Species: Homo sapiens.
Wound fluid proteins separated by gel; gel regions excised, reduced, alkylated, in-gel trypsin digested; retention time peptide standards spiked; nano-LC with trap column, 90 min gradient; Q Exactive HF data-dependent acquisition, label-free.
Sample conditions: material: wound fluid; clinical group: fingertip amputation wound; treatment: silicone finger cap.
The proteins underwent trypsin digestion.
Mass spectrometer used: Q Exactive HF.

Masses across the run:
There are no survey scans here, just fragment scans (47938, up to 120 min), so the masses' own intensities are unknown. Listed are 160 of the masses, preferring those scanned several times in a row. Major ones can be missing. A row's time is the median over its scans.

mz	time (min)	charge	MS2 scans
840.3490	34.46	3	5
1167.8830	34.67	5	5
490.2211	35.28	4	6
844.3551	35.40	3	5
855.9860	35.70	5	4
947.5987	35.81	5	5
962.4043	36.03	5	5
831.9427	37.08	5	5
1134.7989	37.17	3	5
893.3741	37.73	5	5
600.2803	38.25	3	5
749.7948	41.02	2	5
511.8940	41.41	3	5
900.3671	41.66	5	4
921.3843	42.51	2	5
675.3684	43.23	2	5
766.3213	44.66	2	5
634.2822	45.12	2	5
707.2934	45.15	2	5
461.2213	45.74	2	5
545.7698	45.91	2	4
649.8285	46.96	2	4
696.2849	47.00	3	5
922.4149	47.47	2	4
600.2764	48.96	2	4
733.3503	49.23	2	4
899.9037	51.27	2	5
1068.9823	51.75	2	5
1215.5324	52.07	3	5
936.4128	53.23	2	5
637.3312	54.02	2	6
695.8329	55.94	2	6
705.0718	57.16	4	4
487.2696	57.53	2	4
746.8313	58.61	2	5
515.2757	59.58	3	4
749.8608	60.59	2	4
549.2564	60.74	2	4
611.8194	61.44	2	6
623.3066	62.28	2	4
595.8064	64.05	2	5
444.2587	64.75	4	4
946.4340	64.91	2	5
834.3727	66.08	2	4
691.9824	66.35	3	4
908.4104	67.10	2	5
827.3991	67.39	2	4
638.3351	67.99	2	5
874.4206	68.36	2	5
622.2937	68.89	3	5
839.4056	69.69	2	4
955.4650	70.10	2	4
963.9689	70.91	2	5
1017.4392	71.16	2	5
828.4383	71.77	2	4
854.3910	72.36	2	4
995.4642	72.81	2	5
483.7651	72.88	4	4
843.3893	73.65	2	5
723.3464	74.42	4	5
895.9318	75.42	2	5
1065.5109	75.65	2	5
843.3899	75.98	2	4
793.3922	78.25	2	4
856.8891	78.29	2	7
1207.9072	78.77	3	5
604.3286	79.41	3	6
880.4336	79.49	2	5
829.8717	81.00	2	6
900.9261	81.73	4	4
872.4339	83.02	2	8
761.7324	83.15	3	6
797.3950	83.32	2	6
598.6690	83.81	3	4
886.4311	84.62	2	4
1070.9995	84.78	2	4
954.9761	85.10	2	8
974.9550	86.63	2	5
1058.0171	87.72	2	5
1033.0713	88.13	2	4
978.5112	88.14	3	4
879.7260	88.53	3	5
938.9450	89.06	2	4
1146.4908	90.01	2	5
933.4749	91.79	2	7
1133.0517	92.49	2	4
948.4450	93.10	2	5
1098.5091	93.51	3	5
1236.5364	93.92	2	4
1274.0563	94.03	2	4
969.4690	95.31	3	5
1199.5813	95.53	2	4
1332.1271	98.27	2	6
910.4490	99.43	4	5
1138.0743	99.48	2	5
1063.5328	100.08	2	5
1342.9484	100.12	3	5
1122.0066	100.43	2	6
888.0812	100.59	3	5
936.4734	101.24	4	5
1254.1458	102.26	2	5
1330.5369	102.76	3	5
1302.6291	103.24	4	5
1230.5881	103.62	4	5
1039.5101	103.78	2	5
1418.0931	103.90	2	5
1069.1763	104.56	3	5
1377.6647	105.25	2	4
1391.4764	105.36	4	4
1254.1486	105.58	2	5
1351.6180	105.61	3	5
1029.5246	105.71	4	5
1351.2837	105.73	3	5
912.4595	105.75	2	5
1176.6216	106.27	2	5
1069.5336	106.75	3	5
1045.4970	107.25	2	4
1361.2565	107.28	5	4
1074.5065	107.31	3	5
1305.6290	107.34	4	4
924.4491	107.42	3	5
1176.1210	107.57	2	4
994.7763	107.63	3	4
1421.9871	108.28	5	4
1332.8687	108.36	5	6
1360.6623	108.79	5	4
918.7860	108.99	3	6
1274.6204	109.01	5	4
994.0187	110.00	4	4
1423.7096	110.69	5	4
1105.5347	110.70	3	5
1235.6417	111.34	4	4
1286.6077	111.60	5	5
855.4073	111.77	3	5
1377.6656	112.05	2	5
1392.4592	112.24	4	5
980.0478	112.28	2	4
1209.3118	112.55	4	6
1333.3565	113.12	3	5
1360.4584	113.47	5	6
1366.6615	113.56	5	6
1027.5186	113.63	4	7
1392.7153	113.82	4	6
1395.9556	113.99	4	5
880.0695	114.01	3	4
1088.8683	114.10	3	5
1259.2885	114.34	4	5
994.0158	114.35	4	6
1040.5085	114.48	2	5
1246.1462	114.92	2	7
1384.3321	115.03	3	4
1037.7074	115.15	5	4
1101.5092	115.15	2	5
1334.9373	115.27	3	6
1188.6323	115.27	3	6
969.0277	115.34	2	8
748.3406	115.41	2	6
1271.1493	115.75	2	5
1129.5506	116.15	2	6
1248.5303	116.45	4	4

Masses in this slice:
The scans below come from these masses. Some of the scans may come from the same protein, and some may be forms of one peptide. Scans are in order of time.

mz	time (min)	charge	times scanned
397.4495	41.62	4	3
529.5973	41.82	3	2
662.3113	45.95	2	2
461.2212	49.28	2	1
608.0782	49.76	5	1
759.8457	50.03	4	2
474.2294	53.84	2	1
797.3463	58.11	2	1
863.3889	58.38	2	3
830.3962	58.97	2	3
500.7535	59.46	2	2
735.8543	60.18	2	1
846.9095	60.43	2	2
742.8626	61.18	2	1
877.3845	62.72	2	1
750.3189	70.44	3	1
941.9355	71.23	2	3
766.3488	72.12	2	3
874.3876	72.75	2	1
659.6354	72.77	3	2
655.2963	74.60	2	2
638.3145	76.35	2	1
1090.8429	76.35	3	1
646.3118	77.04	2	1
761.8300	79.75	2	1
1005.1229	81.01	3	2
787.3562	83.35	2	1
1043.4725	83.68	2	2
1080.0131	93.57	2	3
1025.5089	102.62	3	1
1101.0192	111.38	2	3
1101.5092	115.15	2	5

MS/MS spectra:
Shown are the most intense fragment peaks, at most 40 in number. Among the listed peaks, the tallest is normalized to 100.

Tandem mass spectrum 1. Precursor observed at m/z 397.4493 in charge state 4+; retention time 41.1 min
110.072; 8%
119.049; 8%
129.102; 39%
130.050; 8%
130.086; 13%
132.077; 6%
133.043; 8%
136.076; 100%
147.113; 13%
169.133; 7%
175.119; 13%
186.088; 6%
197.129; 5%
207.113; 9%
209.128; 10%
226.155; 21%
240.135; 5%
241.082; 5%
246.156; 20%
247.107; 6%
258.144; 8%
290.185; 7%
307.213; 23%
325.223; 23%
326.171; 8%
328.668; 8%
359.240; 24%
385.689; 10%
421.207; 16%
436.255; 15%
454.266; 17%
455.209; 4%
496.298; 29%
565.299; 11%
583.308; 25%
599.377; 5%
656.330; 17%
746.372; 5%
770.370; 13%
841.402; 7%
Leading candidate: KPVEEYANC[Carbamidomethyl]HLAR
Estimated confidence: 0.99
Not ruled out: none in contention
Fragment assignments: 110.072 [imm(H)], 133.043 [imm(C(cam))], 136.076 [imm(Y)], 169.133 [internal PV-CO], 175.119 [y1], 186.088 [internal AN], 197.129 [internal PV], 209.128 [b2-NH3], 226.155 [b2], 246.156 [y2], 307.213 [b3-H2O], 325.223 [b3], 326.171 [internal PVE], 328.668 [y5^2], 359.240 [y3], 385.689 [y6^2], 421.207 [y7^2], 436.255 [b4-H2O], 454.266 [b4], 496.298 [y4], 565.299 [b5-H2O], 583.308 [b5], 656.330 [y5], 746.372 [b6], 770.370 [y6], 841.402 [y7]

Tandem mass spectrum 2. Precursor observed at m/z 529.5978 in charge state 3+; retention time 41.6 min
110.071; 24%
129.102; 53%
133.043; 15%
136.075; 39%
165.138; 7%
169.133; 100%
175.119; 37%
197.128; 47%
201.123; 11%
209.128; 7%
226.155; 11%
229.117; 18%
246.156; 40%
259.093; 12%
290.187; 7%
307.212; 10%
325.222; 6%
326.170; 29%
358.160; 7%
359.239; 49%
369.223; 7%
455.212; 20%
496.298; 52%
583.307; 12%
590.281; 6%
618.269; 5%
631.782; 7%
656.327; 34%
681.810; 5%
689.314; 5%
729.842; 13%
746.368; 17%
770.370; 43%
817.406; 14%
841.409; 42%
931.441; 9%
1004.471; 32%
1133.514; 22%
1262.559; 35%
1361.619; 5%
Same neutral mass as scan 1, in a different charge state and at about the same time. The peaks in common include scan 1's b6, y1, y2, y3, y4, y5, y6 and y7.
Leading candidate: KPVEEYANC[Carbamidomethyl]HLAR
Estimated confidence: 0.99
Not ruled out: none in contention
Fragment assignments: 110.071 [imm(H)], 133.043 [imm(C(cam))], 136.075 [imm(Y)], 169.133 [internal PV-CO], 175.119 [y1], 197.128 [internal PV], 201.123 [internal VE-CO], 209.128 [b2-NH3], 226.155 [b2], 229.117 [internal VE], 246.156 [y2], 259.093 [internal EE], 307.212 [b3-H2O], 325.222 [b3], 326.170 [internal PVE], 358.160 [internal VEE], 359.239 [y3], 455.212 [internal PVEE], 496.298 [y4], 583.307 [b5], 631.782 [y10^2], 656.327 [y5], 689.314 [internal PVEEYA], 729.842 [y12^2], 746.368 [b6], 770.370 [y6], 817.406 [b7], 841.409 [y7], 1004.471 [y8], 1133.514 [y9], 1262.559 [y10], 1361.619 [y11]

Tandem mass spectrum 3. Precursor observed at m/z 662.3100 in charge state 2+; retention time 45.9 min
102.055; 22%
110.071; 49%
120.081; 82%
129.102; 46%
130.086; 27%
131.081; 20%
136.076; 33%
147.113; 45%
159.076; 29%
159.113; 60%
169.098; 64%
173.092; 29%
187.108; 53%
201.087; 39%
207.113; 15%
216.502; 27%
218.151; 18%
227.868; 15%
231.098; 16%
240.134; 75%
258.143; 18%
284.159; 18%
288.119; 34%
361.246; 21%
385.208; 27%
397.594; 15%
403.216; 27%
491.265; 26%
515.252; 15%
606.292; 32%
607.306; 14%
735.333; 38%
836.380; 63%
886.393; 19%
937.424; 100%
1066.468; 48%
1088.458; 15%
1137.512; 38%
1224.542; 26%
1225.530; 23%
Leading candidate: VSAETTEDC[Carbamidomethyl]IAK
Estimated confidence: 0.99
Not ruled out: none in contention
Fragment assignments: 102.055 [imm(E)], 129.102 [y1-H2O], 130.086 [y1-NH3], 131.081 [internal SA-CO], 147.113 [y1], 159.076 [internal SA], 159.113 [a2], 169.098 [b2-H2O], 173.092 [internal AE-CO], 187.108 [b2], 201.087 [internal AE], 218.151 [y2], 231.098 [internal ET], 240.134 [b3-H2O], 258.143 [b3], 288.119 [internal SAE], 491.265 [y4], 606.292 [y5], 735.333 [y6], 836.380 [y7], 937.424 [y8], 1066.468 [y9], 1088.458 [b10-H2O], 1137.512 [y10], 1224.542 [y11]

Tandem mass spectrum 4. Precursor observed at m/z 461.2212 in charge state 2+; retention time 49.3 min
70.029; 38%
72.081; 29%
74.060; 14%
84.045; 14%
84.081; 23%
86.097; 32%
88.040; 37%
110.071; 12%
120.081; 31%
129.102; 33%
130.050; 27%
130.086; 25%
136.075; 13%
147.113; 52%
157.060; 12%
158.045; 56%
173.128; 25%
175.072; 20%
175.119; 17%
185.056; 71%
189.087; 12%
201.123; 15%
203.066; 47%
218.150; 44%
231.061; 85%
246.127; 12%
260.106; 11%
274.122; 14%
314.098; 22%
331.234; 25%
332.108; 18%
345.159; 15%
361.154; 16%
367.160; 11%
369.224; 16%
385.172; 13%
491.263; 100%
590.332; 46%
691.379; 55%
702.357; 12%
Leading candidate: DDTVC[Carbamidomethyl]LAK
Estimated confidence: 0.99
Not ruled out: none in contention
Fragment assignments: 72.081 [imm(V)], 74.060 [imm(T)], 84.081 [imm(K-NH3)], 86.097 [imm(L/I)], 88.040 [a1], 129.102 [y1-H2O], 130.086 [y1-NH3], 147.113 [y1], 201.123 [y2-NH3], 203.066 [a2], 218.150 [y2], 231.061 [b2], 246.127 [internal C[Carbamidomethyl]L-CO], 260.106 [internal VC[Carbamidomethyl]], 274.122 [internal C[Carbamidomethyl]L], 314.098 [b3-H2O], 331.234 [y3], 332.108 [b3], 345.159 [internal C[Carbamidomethyl]LA], 361.154 [internal TVC[Carbamidomethyl]], 491.263 [y4], 590.332 [y5], 691.379 [y6]

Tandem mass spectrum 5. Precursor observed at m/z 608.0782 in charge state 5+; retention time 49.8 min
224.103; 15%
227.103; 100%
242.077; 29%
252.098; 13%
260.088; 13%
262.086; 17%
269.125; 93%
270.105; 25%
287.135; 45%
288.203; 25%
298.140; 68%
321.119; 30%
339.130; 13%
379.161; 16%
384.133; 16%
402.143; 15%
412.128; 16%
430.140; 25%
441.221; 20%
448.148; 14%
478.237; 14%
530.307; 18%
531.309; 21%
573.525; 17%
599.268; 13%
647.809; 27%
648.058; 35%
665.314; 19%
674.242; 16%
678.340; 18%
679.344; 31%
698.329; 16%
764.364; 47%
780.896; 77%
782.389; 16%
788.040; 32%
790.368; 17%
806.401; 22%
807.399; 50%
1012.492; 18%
Leading candidate: EGTC[Carbamidomethyl]PEAPTDEC[Carbamidomethyl]K[Trimethyl]PVKWC[Carbamidomethyl]ALSHHER
Estimated confidence: 0.20
Not ruled out: EGTC[Carbamidomethyl]PEAPTDEC[Carbamidomethyl]KPVK[Trimethyl]WC[Carbamidomethyl]ALSHHER (confidence 0.15)
Same sequence; the site is what is uncertain.
Fragment assignments for the leading candidate: 270.105 [b3-H2O], 287.135 [y2-NH3], 430.140 [b4-H2O], 441.221 [y3], 448.148 [b4], 665.314 [y5], 674.242 [b6]

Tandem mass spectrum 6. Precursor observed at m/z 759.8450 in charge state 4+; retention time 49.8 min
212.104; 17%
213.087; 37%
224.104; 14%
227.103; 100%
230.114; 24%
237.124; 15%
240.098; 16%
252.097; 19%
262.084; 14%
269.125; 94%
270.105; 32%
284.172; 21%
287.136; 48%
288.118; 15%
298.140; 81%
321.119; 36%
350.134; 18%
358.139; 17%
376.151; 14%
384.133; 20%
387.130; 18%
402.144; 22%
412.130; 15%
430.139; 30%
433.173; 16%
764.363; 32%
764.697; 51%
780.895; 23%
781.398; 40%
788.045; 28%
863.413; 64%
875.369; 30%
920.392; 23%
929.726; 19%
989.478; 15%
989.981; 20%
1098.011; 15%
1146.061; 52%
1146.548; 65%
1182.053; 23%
Leading candidate: EGTC[Carbamidomethyl]PEAPTDEC[Carbamidomethyl]KPVK[Acetyl]WC[Carbamidomethyl]ALSHHER
Estimated confidence: 0.30
Not ruled out: none in contention
Fragment assignments: 270.105 [b3-H2O], 287.136 [y2-NH3], 288.118 [b3], 298.140 [internal PEA], 430.139 [b4-H2O], 764.697 [y18^3], 781.398 [y12^2], 989.981 [y15^2], 1098.011 [y17^2], 1146.548 [y18^2], 1182.053 [y19^2]

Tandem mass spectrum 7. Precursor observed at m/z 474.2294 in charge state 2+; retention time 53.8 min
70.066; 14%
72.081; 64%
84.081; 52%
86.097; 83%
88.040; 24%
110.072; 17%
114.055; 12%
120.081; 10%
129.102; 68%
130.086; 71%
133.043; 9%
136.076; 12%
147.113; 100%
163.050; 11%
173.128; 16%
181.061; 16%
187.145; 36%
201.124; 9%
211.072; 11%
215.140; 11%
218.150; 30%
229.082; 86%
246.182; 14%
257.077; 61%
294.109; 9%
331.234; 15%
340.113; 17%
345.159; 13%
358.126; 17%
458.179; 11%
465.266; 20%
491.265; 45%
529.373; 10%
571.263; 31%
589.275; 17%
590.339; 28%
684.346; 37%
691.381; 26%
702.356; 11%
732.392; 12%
Compared with scan 4, this peptide measures about 26.02 Da heavier. Recurring here: scan 4's y1, y2, y3, y4, y5 and y6. Moved by the same mass: scan 4's b2 to 257.077, b3 to 358.126.
Leading candidate: [Delta:H(2)C(2)]-DDTVC[Carbamidomethyl]LAK
Estimated confidence: 0.85
Not ruled out: none in contention
Fragment assignments: 72.081 [imm(V)], 84.081 [imm(K-NH3)], 86.097 [imm(L/I)], 88.040 [imm(D)], 114.055 [a1], 129.102 [y1-H2O], 130.086 [y1-NH3], 133.043 [imm(C(cam))], 147.113 [y1], 201.124 [y2-NH3], 218.150 [y2], 229.082 [a2], 257.077 [b2], 331.234 [y3], 340.113 [b3-H2O], 345.159 [internal C[Carbamidomethyl]LA], 358.126 [b3], 491.265 [y4], 590.339 [y5], 691.381 [y6]

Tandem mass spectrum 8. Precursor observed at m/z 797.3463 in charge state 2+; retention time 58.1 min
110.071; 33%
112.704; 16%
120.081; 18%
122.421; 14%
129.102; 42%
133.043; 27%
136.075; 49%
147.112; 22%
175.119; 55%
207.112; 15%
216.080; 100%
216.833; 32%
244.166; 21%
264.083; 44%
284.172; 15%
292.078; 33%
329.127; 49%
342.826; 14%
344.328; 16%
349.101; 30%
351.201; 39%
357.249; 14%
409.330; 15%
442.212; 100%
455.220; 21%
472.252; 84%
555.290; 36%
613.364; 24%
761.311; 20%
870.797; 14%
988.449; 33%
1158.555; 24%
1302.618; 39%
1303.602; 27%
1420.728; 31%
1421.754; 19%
Leading candidate: C[Carbamidomethyl]MGSGLNLC[Carbamidomethyl]EPNNK
Estimated confidence: 0.99
Not ruled out: none in contention
Fragment assignments: 129.102 [y1-H2O], 133.043 [a1], 147.112 [y1], 264.083 [a2], 292.078 [b2], 349.101 [b3], 455.220 [y4-NH3], 472.252 [y4], 988.449 [y8], 1158.555 [y10], 1302.618 [y12]

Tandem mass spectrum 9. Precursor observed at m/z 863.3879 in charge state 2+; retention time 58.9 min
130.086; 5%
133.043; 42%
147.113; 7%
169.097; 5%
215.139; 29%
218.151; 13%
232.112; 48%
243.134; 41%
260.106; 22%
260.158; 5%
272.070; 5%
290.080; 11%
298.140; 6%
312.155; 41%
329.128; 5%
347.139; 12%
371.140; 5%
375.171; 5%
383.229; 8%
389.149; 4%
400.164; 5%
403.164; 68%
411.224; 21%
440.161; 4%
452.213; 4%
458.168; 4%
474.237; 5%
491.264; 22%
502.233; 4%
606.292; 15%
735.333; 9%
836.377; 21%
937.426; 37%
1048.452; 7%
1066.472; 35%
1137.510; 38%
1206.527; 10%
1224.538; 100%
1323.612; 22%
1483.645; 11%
Relative to scan 3, this peptide measures about 402.16 Da heavier. The peaks in common include scan 3's y4, y5, y6, y7, y8, y9, y10 and y11.
Leading candidate: IEC[Carbamidomethyl]VSAETTEDC[Carbamidomethyl]IAK
Estimated confidence: 0.99
Not ruled out: none in contention
Fragment assignments: 130.086 [y1-NH3], 133.043 [imm(C(cam))], 147.113 [y1], 215.139 [a2], 218.151 [y2], 232.112 [internal C[Carbamidomethyl]V-CO], 243.134 [b2], 260.106 [internal C[Carbamidomethyl]V], 272.070 [internal EC[Carbamidomethyl]-H2O], 290.080 [internal EC[Carbamidomethyl]], 329.128 [internal C[Carbamidomethyl]VS-H2O], 347.139 [internal C[Carbamidomethyl]VS], 371.140 [internal EC[Carbamidomethyl]V-H2O], 375.171 [a3], 389.149 [internal EC[Carbamidomethyl]V], 403.164 [b3], 474.237 [y4-NH3], 491.264 [y4], 502.233 [b4], 606.292 [y5], 735.333 [y6], 836.377 [y7], 937.426 [y8], 1048.452 [y9-H2O], 1066.472 [y9], 1137.510 [y10], 1206.527 [y11-H2O], 1224.538 [y11], 1323.612 [y12], 1483.645 [y13]

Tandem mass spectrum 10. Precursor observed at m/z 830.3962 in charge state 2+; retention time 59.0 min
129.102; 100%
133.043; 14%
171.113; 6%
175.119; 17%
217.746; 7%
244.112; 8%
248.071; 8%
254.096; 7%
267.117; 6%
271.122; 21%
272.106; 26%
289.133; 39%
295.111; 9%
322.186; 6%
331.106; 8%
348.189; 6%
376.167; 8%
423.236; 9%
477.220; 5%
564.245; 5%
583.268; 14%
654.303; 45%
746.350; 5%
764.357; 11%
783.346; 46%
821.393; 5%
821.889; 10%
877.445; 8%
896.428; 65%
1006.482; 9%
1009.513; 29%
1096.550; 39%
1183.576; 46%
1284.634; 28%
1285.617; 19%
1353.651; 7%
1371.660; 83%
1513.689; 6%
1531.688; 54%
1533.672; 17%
Leading candidate: KC[Carbamidomethyl]STSSLLEAC[Carbamidomethyl]TFR
Estimated confidence: 0.99
Not ruled out: none in contention
Fragment assignments: 133.043 [imm(C(cam))], 175.119 [y1], 248.071 [internal C[Carbamidomethyl]S], 271.122 [b2-H2O], 272.106 [b2-NH3], 289.133 [b2], 322.186 [y2], 376.167 [b3], 423.236 [y3], 564.245 [b5], 583.268 [y4], 654.303 [y5], 746.350 [b7-H2O], 764.357 [b7], 783.346 [y6], 821.393 [precursor-H2O^2], 821.889 [precursor-NH3^2], 877.445 [b8], 896.428 [y7], 1006.482 [b9], 1009.513 [y8], 1096.550 [y9], 1183.576 [y10], 1284.634 [y11], 1353.651 [y12-H2O], 1371.660 [y12], 1513.689 [y13-H2O], 1531.688 [y13]

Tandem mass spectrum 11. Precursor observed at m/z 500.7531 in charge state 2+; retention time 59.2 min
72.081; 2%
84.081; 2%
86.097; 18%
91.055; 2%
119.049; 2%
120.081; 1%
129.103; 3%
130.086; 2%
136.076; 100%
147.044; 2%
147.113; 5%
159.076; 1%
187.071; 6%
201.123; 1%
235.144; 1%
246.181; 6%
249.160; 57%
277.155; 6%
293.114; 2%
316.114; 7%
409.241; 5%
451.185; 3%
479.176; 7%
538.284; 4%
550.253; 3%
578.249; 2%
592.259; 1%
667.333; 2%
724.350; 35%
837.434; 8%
Leading candidate: YLGEEYVK
Estimated confidence: 0.99
Not ruled out: none in contention
Fragment assignments: 72.081 [imm(V)], 84.081 [imm(K-NH3)], 86.097 [imm(L/I)], 129.103 [y1-H2O], 130.086 [y1-NH3], 136.076 [imm(Y)], 147.113 [y1], 159.076 [internal GE-CO], 187.071 [internal GE], 246.181 [y2], 249.160 [a2], 277.155 [b2], 293.114 [internal EY], 316.114 [internal GEE], 409.241 [y3], 479.176 [internal GEEY], 538.284 [y4], 592.259 [b5], 667.333 [y5], 724.350 [y6], 837.434 [y7]

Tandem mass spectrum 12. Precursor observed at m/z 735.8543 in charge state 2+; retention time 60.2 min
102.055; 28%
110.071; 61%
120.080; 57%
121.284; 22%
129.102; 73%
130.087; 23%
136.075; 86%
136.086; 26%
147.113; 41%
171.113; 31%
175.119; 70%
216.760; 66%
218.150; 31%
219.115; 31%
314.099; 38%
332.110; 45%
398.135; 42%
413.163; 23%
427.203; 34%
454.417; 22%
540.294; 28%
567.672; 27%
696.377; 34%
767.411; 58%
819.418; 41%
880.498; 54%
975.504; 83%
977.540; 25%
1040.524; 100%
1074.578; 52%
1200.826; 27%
Relative to scan 4, this peptide measures about 549.27 Da heavier. The peaks in common include scan 4's b3. Shifted by that mass: that scan's y1 to 696.377 (y5 here), y2 to 767.411 (y6 here), y3 to 880.498 (y7 here), y4 to 1040.524 (y8 here).
Leading candidate: DDTVC[Carbamidomethyl]LAK[Formyl]LHDR
Estimated confidence: 0.90
Not ruled out: none in contention
Fragment assignments: 110.071 [imm(H)], 175.119 [y1], 314.099 [b3-H2O], 332.110 [b3], 413.163 [b4-H2O], 427.203 [y3], 540.294 [y4], 696.377 [y5], 767.411 [y6], 880.498 [y7], 1040.524 [y8]

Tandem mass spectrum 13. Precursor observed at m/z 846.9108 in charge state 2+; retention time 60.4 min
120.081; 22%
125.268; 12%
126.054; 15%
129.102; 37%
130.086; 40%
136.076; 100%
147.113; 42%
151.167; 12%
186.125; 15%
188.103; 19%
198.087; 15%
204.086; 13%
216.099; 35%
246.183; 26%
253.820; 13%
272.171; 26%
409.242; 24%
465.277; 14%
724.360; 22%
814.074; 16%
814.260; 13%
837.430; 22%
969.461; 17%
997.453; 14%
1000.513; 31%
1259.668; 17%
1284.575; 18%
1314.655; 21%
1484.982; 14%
Compared with scan 11, the neutral mass is about 692.32 Da heavier. Shared peaks include that scan's y1, y2, y3, y6 and y7. Shifted by that mass: scan 11's b2 to 969.461 (b7 here), b5 to 1284.575 (b10 here).
Leading candidate: NTYEK[Carbamidomethyl]YLGEEYVK
Estimated confidence: 0.65
Not ruled out: NTYE[Carbamidomethyl]KYLGEEYVK (confidence 0.05)
Same sequence; the site is what is uncertain.
Fragment assignments for the leading candidate: 129.102 [y1-H2O], 130.086 [y1-NH3], 136.076 [imm(Y)], 147.113 [y1], 188.103 [a2], 198.087 [b2-H2O], 216.099 [b2], 246.183 [y2], 409.242 [y3], 724.360 [y6], 837.430 [y7], 969.461 [b7], 1000.513 [y8], 1284.575 [b10], 1314.655 [y10]

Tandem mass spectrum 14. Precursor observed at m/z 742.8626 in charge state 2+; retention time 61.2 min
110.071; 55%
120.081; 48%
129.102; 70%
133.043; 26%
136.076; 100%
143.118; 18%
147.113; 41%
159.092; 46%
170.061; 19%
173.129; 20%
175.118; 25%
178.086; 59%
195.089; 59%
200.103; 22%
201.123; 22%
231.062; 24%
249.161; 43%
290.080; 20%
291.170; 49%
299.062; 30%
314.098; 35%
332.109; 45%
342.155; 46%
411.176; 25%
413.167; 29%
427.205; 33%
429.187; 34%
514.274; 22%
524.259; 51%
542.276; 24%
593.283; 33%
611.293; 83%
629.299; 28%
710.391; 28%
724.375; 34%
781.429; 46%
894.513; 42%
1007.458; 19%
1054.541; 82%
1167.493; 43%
Compared with scan 12, this peptide measures about 14.02 Da heavier. Recurring here: that scan's b3, y1 and y3. Shifted by that mass: that scan's y5 to 710.391, y6 to 781.429, y7 to 894.513, y8 to 1054.541.
Leading candidate: DDTVC[Carbamidomethyl]LAK[Acetyl]LHDR
Estimated confidence: 0.85
Not ruled out: none in contention
Fragment assignments: 110.071 [imm(H)], 133.043 [imm(C(cam))], 143.118 [imm(K(ac))], 175.118 [y1], 231.062 [b2], 314.098 [b3-H2O], 332.109 [b3], 413.167 [b4-H2O], 427.205 [y3], 710.391 [y5], 781.429 [y6], 894.513 [y7], 1054.541 [y8]

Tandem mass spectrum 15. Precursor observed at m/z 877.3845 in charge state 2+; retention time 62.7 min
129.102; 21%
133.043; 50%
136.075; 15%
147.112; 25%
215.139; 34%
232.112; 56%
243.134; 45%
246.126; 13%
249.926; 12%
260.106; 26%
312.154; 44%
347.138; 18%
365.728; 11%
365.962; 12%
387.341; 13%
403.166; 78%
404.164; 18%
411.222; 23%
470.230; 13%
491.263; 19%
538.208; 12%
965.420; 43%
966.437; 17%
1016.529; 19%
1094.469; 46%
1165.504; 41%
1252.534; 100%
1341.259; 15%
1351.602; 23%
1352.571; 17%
Leading candidate: IEC[Carbamidomethyl]VSAET[Formyl]TEDC[Carbamidomethyl]IAK
Estimated confidence: 0.45
Not ruled out: IEC[Carbamidomethyl]VSAETT[Formyl]EDC[Carbamidomethyl]IAK (confidence 0.45)
Same sequence; the site is what is uncertain.
Fragment assignments for the leading candidate: 129.102 [y1-H2O], 133.043 [imm(C(cam))], 147.112 [y1], 215.139 [a2], 232.112 [internal C[Carbamidomethyl]V-CO], 243.134 [b2], 260.106 [internal C[Carbamidomethyl]V], 347.138 [internal C[Carbamidomethyl]VS], 403.166 [b3], 491.263 [y4], 965.420 [y8], 1094.469 [y9], 1165.504 [y10], 1252.534 [y11], 1351.602 [y12]

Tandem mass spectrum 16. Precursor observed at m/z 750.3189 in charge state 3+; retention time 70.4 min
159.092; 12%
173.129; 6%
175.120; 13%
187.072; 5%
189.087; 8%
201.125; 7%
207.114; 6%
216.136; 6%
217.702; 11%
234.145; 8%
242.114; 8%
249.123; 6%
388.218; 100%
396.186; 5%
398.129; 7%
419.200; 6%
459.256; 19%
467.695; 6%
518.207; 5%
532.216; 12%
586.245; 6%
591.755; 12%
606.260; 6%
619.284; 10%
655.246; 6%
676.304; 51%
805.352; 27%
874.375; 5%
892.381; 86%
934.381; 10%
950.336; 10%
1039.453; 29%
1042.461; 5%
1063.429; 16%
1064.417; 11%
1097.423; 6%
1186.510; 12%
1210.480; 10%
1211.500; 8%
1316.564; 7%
Leading candidate: INHC[Trioxidation]RFDEFFSEGC[Carbamidomethyl]APGSK
Estimated confidence: 0.80
Not ruled out: none in contention
Fragment assignments: 187.072 [internal EG], 216.136 [y2-H2O], 234.145 [y2], 242.114 [internal PGS], 388.218 [y4], 419.200 [internal RFD], 459.256 [y5], 467.695 [b7^2], 532.216 [b8^2], 619.284 [y6], 676.304 [y7], 805.352 [y8], 874.375 [y9-H2O], 892.381 [y9], 934.381 [b7], 1039.453 [y10], 1063.429 [b8], 1186.510 [y11], 1210.480 [b9]

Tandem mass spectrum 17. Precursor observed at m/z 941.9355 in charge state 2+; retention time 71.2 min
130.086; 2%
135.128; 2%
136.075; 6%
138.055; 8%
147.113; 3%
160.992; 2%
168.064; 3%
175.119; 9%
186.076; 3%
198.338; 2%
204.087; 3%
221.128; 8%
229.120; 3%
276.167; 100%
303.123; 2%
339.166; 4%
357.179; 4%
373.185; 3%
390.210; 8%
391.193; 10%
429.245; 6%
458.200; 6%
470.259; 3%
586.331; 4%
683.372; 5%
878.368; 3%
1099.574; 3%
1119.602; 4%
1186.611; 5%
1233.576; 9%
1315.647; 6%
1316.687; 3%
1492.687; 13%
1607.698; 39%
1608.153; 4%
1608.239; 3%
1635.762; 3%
Leading candidate: ADRDQYELLC[Carbamidomethyl]LDNTR as its M+1 isotope
Estimated confidence: 0.30
Not ruled out: none in contention
Fragment assignments: 136.075 [imm(Y)], 175.119 [y1], 229.120 [internal LD], 276.167 [y2], 373.185 [y3-NH3], 390.210 [y3], 458.200 [b4], 878.368 [b7], 1492.687 [b12]

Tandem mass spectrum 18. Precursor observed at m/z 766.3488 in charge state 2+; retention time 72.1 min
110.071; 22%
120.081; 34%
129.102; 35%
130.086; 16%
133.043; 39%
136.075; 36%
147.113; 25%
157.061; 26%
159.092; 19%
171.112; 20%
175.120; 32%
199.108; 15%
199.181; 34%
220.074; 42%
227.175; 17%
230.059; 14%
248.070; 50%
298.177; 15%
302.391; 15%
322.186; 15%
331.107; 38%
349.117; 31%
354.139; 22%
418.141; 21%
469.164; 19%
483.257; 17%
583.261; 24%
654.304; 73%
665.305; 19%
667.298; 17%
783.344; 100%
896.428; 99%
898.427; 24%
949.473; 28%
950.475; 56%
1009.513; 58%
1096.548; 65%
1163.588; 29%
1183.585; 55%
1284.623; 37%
Compared with scan 10, the neutral mass is about 128.09 Da lighter. The peaks in common include that scan's y4, y5, y6, y7, y8, y9, y10 and y11. Shifted by that mass: scan 10's b3 to 248.070 (b2 here).
Leading candidate: C[Carbamidomethyl]STSSLLEAC[Carbamidomethyl]TFR
Estimated confidence: 0.99
Not ruled out: none in contention
Fragment assignments: 120.081 [imm(F)], 133.043 [a1], 175.120 [y1], 199.181 [internal LL-CO], 220.074 [a2], 227.175 [internal LL], 230.059 [b2-H2O], 248.070 [b2], 322.186 [y2], 331.107 [b3-H2O], 349.117 [b3], 418.141 [b4-H2O], 583.261 [y4], 654.304 [y5], 783.344 [y6], 896.428 [y7], 1009.513 [y8], 1096.548 [y9], 1183.585 [y10], 1284.623 [y11]

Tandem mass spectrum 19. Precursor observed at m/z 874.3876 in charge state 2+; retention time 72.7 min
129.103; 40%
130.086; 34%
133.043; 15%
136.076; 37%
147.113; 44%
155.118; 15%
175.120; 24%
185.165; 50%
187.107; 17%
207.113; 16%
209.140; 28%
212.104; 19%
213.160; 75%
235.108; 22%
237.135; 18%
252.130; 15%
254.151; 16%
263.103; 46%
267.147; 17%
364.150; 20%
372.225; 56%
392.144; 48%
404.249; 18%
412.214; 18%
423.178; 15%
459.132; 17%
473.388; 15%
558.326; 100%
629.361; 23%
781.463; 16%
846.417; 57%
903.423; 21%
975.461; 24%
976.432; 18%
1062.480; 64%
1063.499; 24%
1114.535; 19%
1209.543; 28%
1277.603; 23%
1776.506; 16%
Leading candidate: FDEFFSEGC[Carbamidomethyl]APGSK[Acetyl]K
Estimated confidence: 0.85
Not ruled out: none in contention
Fragment assignments: 129.103 [y1-H2O], 130.086 [y1-NH3], 133.043 [imm(C(cam))], 147.113 [y1], 235.108 [a2], 263.103 [b2], 364.150 [a3], 392.144 [b3], 404.249 [y3], 558.326 [y5], 629.361 [y6], 846.417 [y8], 975.461 [y9], 1062.480 [y10], 1209.543 [y11]

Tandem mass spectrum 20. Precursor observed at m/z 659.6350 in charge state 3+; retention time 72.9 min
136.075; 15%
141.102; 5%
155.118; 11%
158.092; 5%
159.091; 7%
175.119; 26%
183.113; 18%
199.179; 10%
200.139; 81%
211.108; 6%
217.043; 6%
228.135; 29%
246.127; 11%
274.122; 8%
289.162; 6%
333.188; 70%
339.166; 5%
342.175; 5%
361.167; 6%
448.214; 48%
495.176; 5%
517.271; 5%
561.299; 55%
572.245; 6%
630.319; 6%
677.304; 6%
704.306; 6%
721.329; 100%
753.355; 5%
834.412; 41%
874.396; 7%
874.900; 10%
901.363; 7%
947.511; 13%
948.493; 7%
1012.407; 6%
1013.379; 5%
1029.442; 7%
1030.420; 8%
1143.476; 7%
Leading candidate: NLNEKDYELLC[Carbamidomethyl]LDGTR with an aluminium ion in place of three protons (+23.958 Da); the site is not settled
Estimated confidence: 0.90
Not ruled out: none in contention
Fragment assignments: 136.075 [imm(Y)], 158.092 [y1-NH3], 175.119 [y1], 200.139 [a2], 211.108 [b2-NH3], 228.135 [b2], 246.127 [internal LC[Carbamidomethyl]-CO], 274.122 [internal LC[Carbamidomethyl]], 333.188 [y3], 342.175 [b3], 361.167 [y6^2], 448.214 [y4], 495.176 [b4], 561.299 [y5], 572.245 [b9^2], 704.306 [y6-NH3], 721.329 [y6], 834.412 [y7], 901.363 [b7], 1012.407 [b8-H2O], 1013.379 [b8-NH3], 1143.476 [b9]

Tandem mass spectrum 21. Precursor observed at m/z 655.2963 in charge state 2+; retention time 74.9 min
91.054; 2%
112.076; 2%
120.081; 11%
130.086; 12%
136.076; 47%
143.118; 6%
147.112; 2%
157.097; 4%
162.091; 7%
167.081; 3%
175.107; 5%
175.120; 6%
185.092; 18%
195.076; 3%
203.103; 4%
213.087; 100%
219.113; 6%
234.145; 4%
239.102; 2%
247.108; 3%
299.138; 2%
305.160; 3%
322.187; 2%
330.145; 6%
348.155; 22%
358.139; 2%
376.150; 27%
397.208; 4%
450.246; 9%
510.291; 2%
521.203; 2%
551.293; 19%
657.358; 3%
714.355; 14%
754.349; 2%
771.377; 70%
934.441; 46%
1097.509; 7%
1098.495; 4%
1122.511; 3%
Leading candidate: [Delta:H(2)C(2)]-EGYYGYTGAFR
Estimated confidence: 0.85
Not ruled out: none in contention
Fragment assignments: 120.081 [imm(F)], 136.076 [imm(Y)], 175.120 [y1], 185.092 [a2], 195.076 [b2-H2O], 213.087 [b2], 219.113 [internal AF], 305.160 [y2-NH3], 322.187 [y2], 348.155 [a3], 358.139 [b3-H2O], 376.150 [b3], 450.246 [y4], 521.203 [b4-H2O], 551.293 [y5], 714.355 [y6], 754.349 [y7-NH3], 771.377 [y7], 934.441 [y8], 1097.509 [y9]

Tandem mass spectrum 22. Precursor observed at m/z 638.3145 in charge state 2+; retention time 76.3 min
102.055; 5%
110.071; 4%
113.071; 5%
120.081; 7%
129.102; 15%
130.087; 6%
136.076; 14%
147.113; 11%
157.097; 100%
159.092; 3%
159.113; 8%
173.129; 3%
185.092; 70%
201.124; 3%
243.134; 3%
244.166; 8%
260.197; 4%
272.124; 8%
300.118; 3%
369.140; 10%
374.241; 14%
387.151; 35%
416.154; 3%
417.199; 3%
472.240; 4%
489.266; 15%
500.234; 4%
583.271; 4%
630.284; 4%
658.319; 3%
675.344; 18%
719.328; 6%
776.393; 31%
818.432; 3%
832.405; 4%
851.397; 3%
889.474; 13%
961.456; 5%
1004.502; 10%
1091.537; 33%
Leading candidate: [Delta:H(2)C(2)]-SASDLTWDNLK
Estimated confidence: 0.85
Not ruled out: none in contention
Fragment assignments: 129.102 [y1-H2O], 130.087 [y1-NH3], 147.113 [y1], 157.097 [a2], 159.092 [imm(W)], 185.092 [b2], 260.197 [y2], 272.124 [b3], 369.140 [b4-H2O], 374.241 [y3], 387.151 [b4], 416.154 [internal WDN], 417.199 [internal SDLT], 472.240 [y4-NH3], 489.266 [y4], 500.234 [b5], 583.271 [b6-H2O], 658.319 [y5-NH3], 675.344 [y5], 776.393 [y6], 889.474 [y7], 1004.502 [y8], 1091.537 [y9]

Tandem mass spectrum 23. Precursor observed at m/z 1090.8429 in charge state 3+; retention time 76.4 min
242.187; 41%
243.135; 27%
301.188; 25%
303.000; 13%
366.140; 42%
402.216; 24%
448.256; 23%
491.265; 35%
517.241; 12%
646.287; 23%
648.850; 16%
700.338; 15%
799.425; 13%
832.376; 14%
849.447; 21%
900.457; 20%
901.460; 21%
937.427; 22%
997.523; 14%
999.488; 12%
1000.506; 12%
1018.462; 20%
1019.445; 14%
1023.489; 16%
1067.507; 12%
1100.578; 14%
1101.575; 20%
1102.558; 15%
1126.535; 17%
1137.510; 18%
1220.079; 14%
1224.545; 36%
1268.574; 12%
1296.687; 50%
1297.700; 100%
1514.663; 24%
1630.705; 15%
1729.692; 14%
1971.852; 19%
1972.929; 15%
Leading candidate: unknown

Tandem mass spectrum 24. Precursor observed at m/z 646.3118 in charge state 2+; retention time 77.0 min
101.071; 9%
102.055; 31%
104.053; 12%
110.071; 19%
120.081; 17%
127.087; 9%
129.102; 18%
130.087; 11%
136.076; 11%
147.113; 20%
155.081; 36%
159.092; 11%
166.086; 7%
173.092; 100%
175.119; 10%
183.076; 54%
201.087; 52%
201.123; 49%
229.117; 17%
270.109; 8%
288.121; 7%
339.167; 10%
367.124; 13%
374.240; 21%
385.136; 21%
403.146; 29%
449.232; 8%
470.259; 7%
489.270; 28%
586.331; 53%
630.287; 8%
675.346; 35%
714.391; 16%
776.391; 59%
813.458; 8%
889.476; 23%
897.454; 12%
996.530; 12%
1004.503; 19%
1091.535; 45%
Relative to scan 22, this peptide measures about 15.99 Da heavier. The peaks in common include that scan's y1, y3, y4, y5, y6, y7, y8 and y9. Shifted by that mass: that scan's b2 to 201.087, b3 to 288.121, b4 to 403.146.
Leading candidate: [Acetyl]-SASDLTWDNLK
Estimated confidence: 0.85
Not ruled out: none in contention
Fragment assignments: 102.055 [a1], 129.102 [y1-H2O], 130.087 [y1-NH3], 147.113 [y1], 159.092 [imm(W)], 173.092 [a2], 183.076 [b2-H2O], 201.087 [b2], 201.123 [internal DL-CO], 229.117 [internal DL], 270.109 [b3-H2O], 288.121 [b3], 374.240 [y3], 385.136 [b4-H2O], 403.146 [b4], 489.270 [y4], 675.346 [y5], 776.391 [y6], 889.476 [y7], 1004.503 [y8], 1091.535 [y9]

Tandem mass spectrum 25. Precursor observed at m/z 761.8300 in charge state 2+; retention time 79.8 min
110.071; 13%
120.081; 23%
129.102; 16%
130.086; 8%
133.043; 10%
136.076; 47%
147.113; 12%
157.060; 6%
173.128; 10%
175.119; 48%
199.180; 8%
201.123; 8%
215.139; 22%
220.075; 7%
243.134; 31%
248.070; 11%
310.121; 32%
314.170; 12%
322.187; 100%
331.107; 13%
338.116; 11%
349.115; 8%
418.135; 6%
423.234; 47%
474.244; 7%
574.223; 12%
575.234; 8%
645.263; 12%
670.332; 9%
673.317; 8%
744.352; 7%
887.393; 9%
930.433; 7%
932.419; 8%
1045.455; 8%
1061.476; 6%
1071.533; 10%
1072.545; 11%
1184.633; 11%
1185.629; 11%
Compared with scan 18, this peptide measures about 9.04 Da lighter. The peaks in common include scan 18's b2, b3, y1 and y2. Shifted by that mass: that scan's y4 to 574.223, y5 to 645.263, y7 to 887.393.
Leading candidate: C[Carbamidomethyl]STSSLLEAC[Trioxidation]TFR
Estimated confidence: 0.90
Not ruled out: none in contention
Fragment assignments: 120.081 [imm(F)], 133.043 [a1], 173.128 [internal SL-CO], 175.119 [y1], 201.123 [internal SL], 215.139 [internal LE-CO], 220.075 [a2], 243.134 [internal LE], 248.070 [b2], 314.170 [internal LEA], 322.187 [y2], 331.107 [b3-H2O], 349.115 [b3], 418.135 [b4-H2O], 423.234 [y3], 574.223 [y4], 645.263 [y5], 887.393 [y7]

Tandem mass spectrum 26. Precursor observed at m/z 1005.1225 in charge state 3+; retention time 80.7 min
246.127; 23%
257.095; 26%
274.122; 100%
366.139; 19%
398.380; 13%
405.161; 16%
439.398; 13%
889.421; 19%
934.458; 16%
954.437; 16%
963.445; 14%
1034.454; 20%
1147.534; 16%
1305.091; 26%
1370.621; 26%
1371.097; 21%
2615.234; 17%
Leading candidate: LC[Carbamidomethyl]MGSGLNLC[Carbamidomethyl]EPNNK[Trimethyl]EGYYGYTGAFR
Estimated confidence: 0.30
Not ruled out: none in contention
Fragment assignments: 246.127 [a2], 274.122 [b2], 405.161 [b3], 934.458 [y8], 954.437 [y16^2], 1034.454 [y17^2], 1305.091 [y23^2], 1370.621 [y24^2]

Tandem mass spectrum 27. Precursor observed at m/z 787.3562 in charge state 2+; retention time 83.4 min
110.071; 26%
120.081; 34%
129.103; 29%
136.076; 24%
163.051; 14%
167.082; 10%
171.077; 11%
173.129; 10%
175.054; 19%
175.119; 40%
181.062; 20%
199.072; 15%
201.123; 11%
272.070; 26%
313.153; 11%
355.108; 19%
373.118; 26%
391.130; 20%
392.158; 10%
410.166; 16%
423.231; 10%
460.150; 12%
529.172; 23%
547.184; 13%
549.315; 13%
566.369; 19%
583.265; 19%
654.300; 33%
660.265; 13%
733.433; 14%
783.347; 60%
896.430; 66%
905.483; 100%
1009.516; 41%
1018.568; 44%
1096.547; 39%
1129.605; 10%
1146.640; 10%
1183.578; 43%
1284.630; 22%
Against scan 18, the neutral mass is about 42.01 Da heavier. Recurring here: scan 18's y4, y5, y6, y7, y8, y9, y10 and y11. Shifted by that mass: that scan's b3 to 391.130.
Leading candidate: [Acetyl]-C[Carbamidomethyl]STSSLLEAC[Carbamidomethyl]TFR
Estimated confidence: 0.85
Not ruled out: none in contention
Fragment assignments: 120.081 [imm(F)], 173.129 [internal SL-CO], 175.054 [a1], 175.119 [y1], 201.123 [internal SL], 272.070 [b2-H2O], 373.118 [b3-H2O], 391.130 [b3], 423.231 [y3], 460.150 [b4-H2O], 547.184 [b5-H2O], 583.265 [y4], 654.300 [y5], 660.265 [b6-H2O], 783.347 [y6], 896.430 [y7], 1009.516 [y8], 1096.547 [y9], 1183.578 [y10], 1284.630 [y11]

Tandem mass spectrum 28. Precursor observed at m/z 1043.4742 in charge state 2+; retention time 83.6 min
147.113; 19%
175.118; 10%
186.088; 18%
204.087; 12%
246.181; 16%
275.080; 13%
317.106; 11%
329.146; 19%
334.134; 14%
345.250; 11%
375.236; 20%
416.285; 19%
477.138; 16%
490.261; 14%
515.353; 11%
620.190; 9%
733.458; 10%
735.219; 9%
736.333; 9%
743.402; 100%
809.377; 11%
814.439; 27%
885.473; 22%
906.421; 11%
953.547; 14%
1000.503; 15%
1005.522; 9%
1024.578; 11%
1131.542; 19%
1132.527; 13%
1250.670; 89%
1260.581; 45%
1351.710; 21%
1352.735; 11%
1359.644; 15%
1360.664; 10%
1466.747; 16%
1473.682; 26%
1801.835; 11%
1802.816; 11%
Leading candidate: SDNC[Carbamidomethyl]EDTPEAGYFAIAVVK
Estimated confidence: 0.90
Not ruled out: none in contention
Fragment assignments: 147.113 [y1], 246.181 [y2], 317.106 [b3], 345.250 [y3], 416.285 [y4], 477.138 [b4]
Looks chimeric with: GQVGGDVNVEMDAAPGVDLSR, 2+, precursor 1043.50. Ions: 175.118 [y1], 186.088 [b2], 375.236 [y3], 490.261 [y4], 743.402 [y7], 814.439 [y8], 885.473 [y9], 1000.503 [y10], 1131.542 [y11], 1260.581 [y12], 1801.835 [y18]

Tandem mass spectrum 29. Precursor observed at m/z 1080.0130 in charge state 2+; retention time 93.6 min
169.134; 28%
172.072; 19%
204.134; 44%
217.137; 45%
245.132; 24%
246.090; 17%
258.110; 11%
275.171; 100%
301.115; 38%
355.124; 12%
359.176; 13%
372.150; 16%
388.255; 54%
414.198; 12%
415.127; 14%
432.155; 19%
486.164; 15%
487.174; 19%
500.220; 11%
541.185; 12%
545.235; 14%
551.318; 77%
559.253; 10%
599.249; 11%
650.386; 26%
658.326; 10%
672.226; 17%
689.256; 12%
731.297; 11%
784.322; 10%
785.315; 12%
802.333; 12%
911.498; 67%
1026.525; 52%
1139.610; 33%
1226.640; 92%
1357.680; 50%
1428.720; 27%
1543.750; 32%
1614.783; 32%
Leading candidate: IMNGEADAMSLDGGFVYIAGK
Estimated confidence: 0.99
Not ruled out: none in contention
Fragment assignments: 172.072 [internal NG], 204.134 [y2], 217.137 [a2], 245.132 [b2], 246.090 [internal MN], 258.110 [internal GEA], 275.171 [y3], 301.115 [internal NGE], 359.176 [b3], 372.150 [internal NGEA], 388.255 [y4], 432.155 [internal MNGE], 545.235 [b5], 551.318 [y5], 599.249 [b6-NH3], 650.386 [y6], 731.297 [b7], 784.322 [b8-H2O], 785.315 [b8-NH3], 802.333 [b8], 911.498 [y9], 1026.525 [y10], 1139.610 [y11], 1226.640 [y12], 1357.680 [y13], 1428.720 [y14], 1543.750 [y15], 1614.783 [y16]

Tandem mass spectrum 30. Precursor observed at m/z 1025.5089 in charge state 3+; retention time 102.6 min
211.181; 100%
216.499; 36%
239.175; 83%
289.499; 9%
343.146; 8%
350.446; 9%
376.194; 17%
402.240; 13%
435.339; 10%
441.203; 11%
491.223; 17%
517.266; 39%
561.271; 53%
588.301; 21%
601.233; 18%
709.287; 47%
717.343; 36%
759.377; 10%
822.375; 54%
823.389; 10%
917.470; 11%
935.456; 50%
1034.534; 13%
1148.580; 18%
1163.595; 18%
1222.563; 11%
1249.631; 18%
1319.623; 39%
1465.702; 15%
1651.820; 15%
Leading candidate: [Delta:H(2)C(2)]-VLYDAEISQIHQSVTDTNVILSMDNSR
Estimated confidence: 0.90
Not ruled out: none in contention
Fragment assignments: 211.181 [a2], 239.175 [b2], 376.194 [y3], 402.240 [b3], 491.223 [y4], 517.266 [b4], 588.301 [b5], 709.287 [y6], 717.343 [b6], 822.375 [y7], 917.470 [b8], 935.456 [y8], 1034.534 [y9], 1148.580 [y10], 1249.631 [y11], 1465.702 [y13], 1651.820 [y15]

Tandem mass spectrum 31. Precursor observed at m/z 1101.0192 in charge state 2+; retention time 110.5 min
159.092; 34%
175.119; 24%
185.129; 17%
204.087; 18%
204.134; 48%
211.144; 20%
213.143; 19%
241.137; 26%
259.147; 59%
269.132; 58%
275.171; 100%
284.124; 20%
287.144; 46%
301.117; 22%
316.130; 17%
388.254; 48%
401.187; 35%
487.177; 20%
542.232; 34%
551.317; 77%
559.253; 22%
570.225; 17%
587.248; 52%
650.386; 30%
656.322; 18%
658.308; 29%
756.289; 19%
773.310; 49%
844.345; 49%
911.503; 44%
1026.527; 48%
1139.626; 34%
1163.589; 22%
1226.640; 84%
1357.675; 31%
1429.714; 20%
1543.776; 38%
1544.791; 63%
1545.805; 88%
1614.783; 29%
Relative to scan 29, this peptide measures about 42.01 Da heavier. Recurring here: that scan's y5, y6, y9, y10, y11, y12, y13 and y16. Moved by the same mass: that scan's b2 to 287.144, b3 to 401.187, b5 to 587.248, b7 to 773.310, b8 to 844.345.
Leading candidate: [Delta:H(2)C(2)]-IM[Oxidation]NGEADAMSLDGGFVYIAGK
Estimated confidence: 0.85
Not ruled out: none in contention
Fragment assignments: 185.129 [internal IA], 204.134 [y2], 259.147 [a2], 269.132 [b2-H2O], 275.171 [y3], 287.144 [b2], 388.254 [y4], 401.187 [b3], 551.317 [y5], 559.253 [a5], 570.225 [b5-NH3], 587.248 [b5], 650.386 [y6], 756.289 [b7-NH3], 773.310 [b7], 844.345 [b8], 911.503 [y9], 1026.527 [y10], 1139.626 [y11], 1226.640 [y12], 1357.675 [y13], 1614.783 [y16]

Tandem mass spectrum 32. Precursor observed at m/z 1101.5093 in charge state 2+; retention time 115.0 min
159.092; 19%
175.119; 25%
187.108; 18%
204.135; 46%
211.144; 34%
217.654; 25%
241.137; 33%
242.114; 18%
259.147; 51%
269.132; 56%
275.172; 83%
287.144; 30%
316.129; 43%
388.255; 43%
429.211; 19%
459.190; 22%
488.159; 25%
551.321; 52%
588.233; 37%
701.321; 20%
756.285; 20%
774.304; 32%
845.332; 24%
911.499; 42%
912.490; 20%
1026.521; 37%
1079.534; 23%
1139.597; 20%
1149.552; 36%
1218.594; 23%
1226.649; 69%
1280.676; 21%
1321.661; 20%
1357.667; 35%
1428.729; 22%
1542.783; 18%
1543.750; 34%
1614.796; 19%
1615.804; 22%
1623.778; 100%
Leading candidate: [Carbamyl]-IMNGEADAMSLDGGFVYIAGK
Estimated confidence: 0.30
Not ruled out: none in contention
Fragment assignments: 187.108 [y2-NH3], 204.135 [y2], 275.172 [y3], 388.255 [y4], 551.321 [y5], 756.285 [b7-H2O], 774.304 [b7], 845.332 [b8], 911.499 [y9], 1026.521 [y10], 1139.597 [y11], 1226.649 [y12], 1357.667 [y13], 1428.729 [y14], 1543.750 [y15], 1614.796 [y16], 1615.804 [y16+i]

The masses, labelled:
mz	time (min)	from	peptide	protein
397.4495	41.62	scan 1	KPVEEYANC[Carbamidomethyl]HLAR	TF
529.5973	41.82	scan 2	KPVEEYANC[Carbamidomethyl]HLAR	TF
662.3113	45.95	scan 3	VSAETTEDC[Carbamidomethyl]IAK	TF
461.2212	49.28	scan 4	DDTVC[Carbamidomethyl]LAK	TF
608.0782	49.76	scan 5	EGTC[Carbamidomethyl]PEAPTDEC[Carbamidomethyl]K[Trimethyl]PVKWC[Carbamidomethyl]ALSHHER (only a guess)	TF, if the peptide is right
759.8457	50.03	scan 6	EGTC[Carbamidomethyl]PEAPTDEC[Carbamidomethyl]KPVK[Acetyl]WC[Carbamidomethyl]ALSHHER (only a guess)	TF, if the peptide is right
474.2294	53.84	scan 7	[Delta:H(2)C(2)]-DDTVC[Carbamidomethyl]LAK	TF
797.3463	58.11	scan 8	C[Carbamidomethyl]MGSGLNLC[Carbamidomethyl]EPNNK	TF
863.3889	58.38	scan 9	IEC[Carbamidomethyl]VSAETTEDC[Carbamidomethyl]IAK	TF
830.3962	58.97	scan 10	KC[Carbamidomethyl]STSSLLEAC[Carbamidomethyl]TFR	TF
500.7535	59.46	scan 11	YLGEEYVK	TF
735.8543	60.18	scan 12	DDTVC[Carbamidomethyl]LAK[Formyl]LHDR	TF
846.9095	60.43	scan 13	NTYEK[Carbamidomethyl]YLGEEYVK (uncertain)	TF, if the peptide is right
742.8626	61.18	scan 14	DDTVC[Carbamidomethyl]LAK[Acetyl]LHDR	TF
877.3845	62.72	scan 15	IEC[Carbamidomethyl]VSAET[Formyl]TEDC[Carbamidomethyl]IAK (site uncertain)	TF
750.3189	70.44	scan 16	INHC[Trioxidation]RFDEFFSEGC[Carbamidomethyl]APGSK (uncertain)	TF, if the peptide is right
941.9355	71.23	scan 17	ADRDQYELLC[Carbamidomethyl]LDNTR as its M+1 isotope (only a guess)	TF, if the peptide is right
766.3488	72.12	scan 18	C[Carbamidomethyl]STSSLLEAC[Carbamidomethyl]TFR	TF
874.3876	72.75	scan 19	FDEFFSEGC[Carbamidomethyl]APGSK[Acetyl]K	TF
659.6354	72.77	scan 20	NLNEKDYELLC[Carbamidomethyl]LDGTR and an aluminium ion in place of three protons (+23.958 Da), position not fixed by the fragments	TF
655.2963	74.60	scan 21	[Delta:H(2)C(2)]-EGYYGYTGAFR	TF
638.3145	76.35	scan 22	[Delta:H(2)C(2)]-SASDLTWDNLK	TF
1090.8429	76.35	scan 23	not assigned	-
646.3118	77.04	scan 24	[Acetyl]-SASDLTWDNLK	TF
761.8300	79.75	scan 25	C[Carbamidomethyl]STSSLLEAC[Trioxidation]TFR	TF
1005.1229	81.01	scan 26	LC[Carbamidomethyl]MGSGLNLC[Carbamidomethyl]EPNNK[Trimethyl]EGYYGYTGAFR (only a guess)	TF, if the peptide is right
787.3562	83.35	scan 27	[Acetyl]-C[Carbamidomethyl]STSSLLEAC[Carbamidomethyl]TFR	TF
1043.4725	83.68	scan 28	SDNC[Carbamidomethyl]EDTPEAGYFAIAVVK	TF
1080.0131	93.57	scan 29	IMNGEADAMSLDGGFVYIAGK	TF
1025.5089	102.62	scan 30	[Delta:H(2)C(2)]-VLYDAEISQIHQSVTDTNVILSMDNSR	KRT2 (or a close relative)
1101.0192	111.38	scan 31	[Delta:H(2)C(2)]-IM[Oxidation]NGEADAMSLDGGFVYIAGK	TF
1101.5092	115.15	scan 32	[Carbamyl]-IMNGEADAMSLDGGFVYIAGK (only a guess)	TF, if the peptide is right

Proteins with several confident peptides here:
- Scans 1, 2, 3, 4, 7, 8, 9, 10, 11, 12, 14, 15, 18, 19, 20, 21, 22, 24, 25, 27, 28, 29 and 31: 15 peptides of Serotransferrin (TF, P02787). These scans cover residues 385-420, 434-452, 454-464, 495-509, 517-541, 572-600, 652-663, 669-676 and 683-696 of its 698 residues. Scans 5, 6, 13, 16, 17, 26 and 32 may belong here too.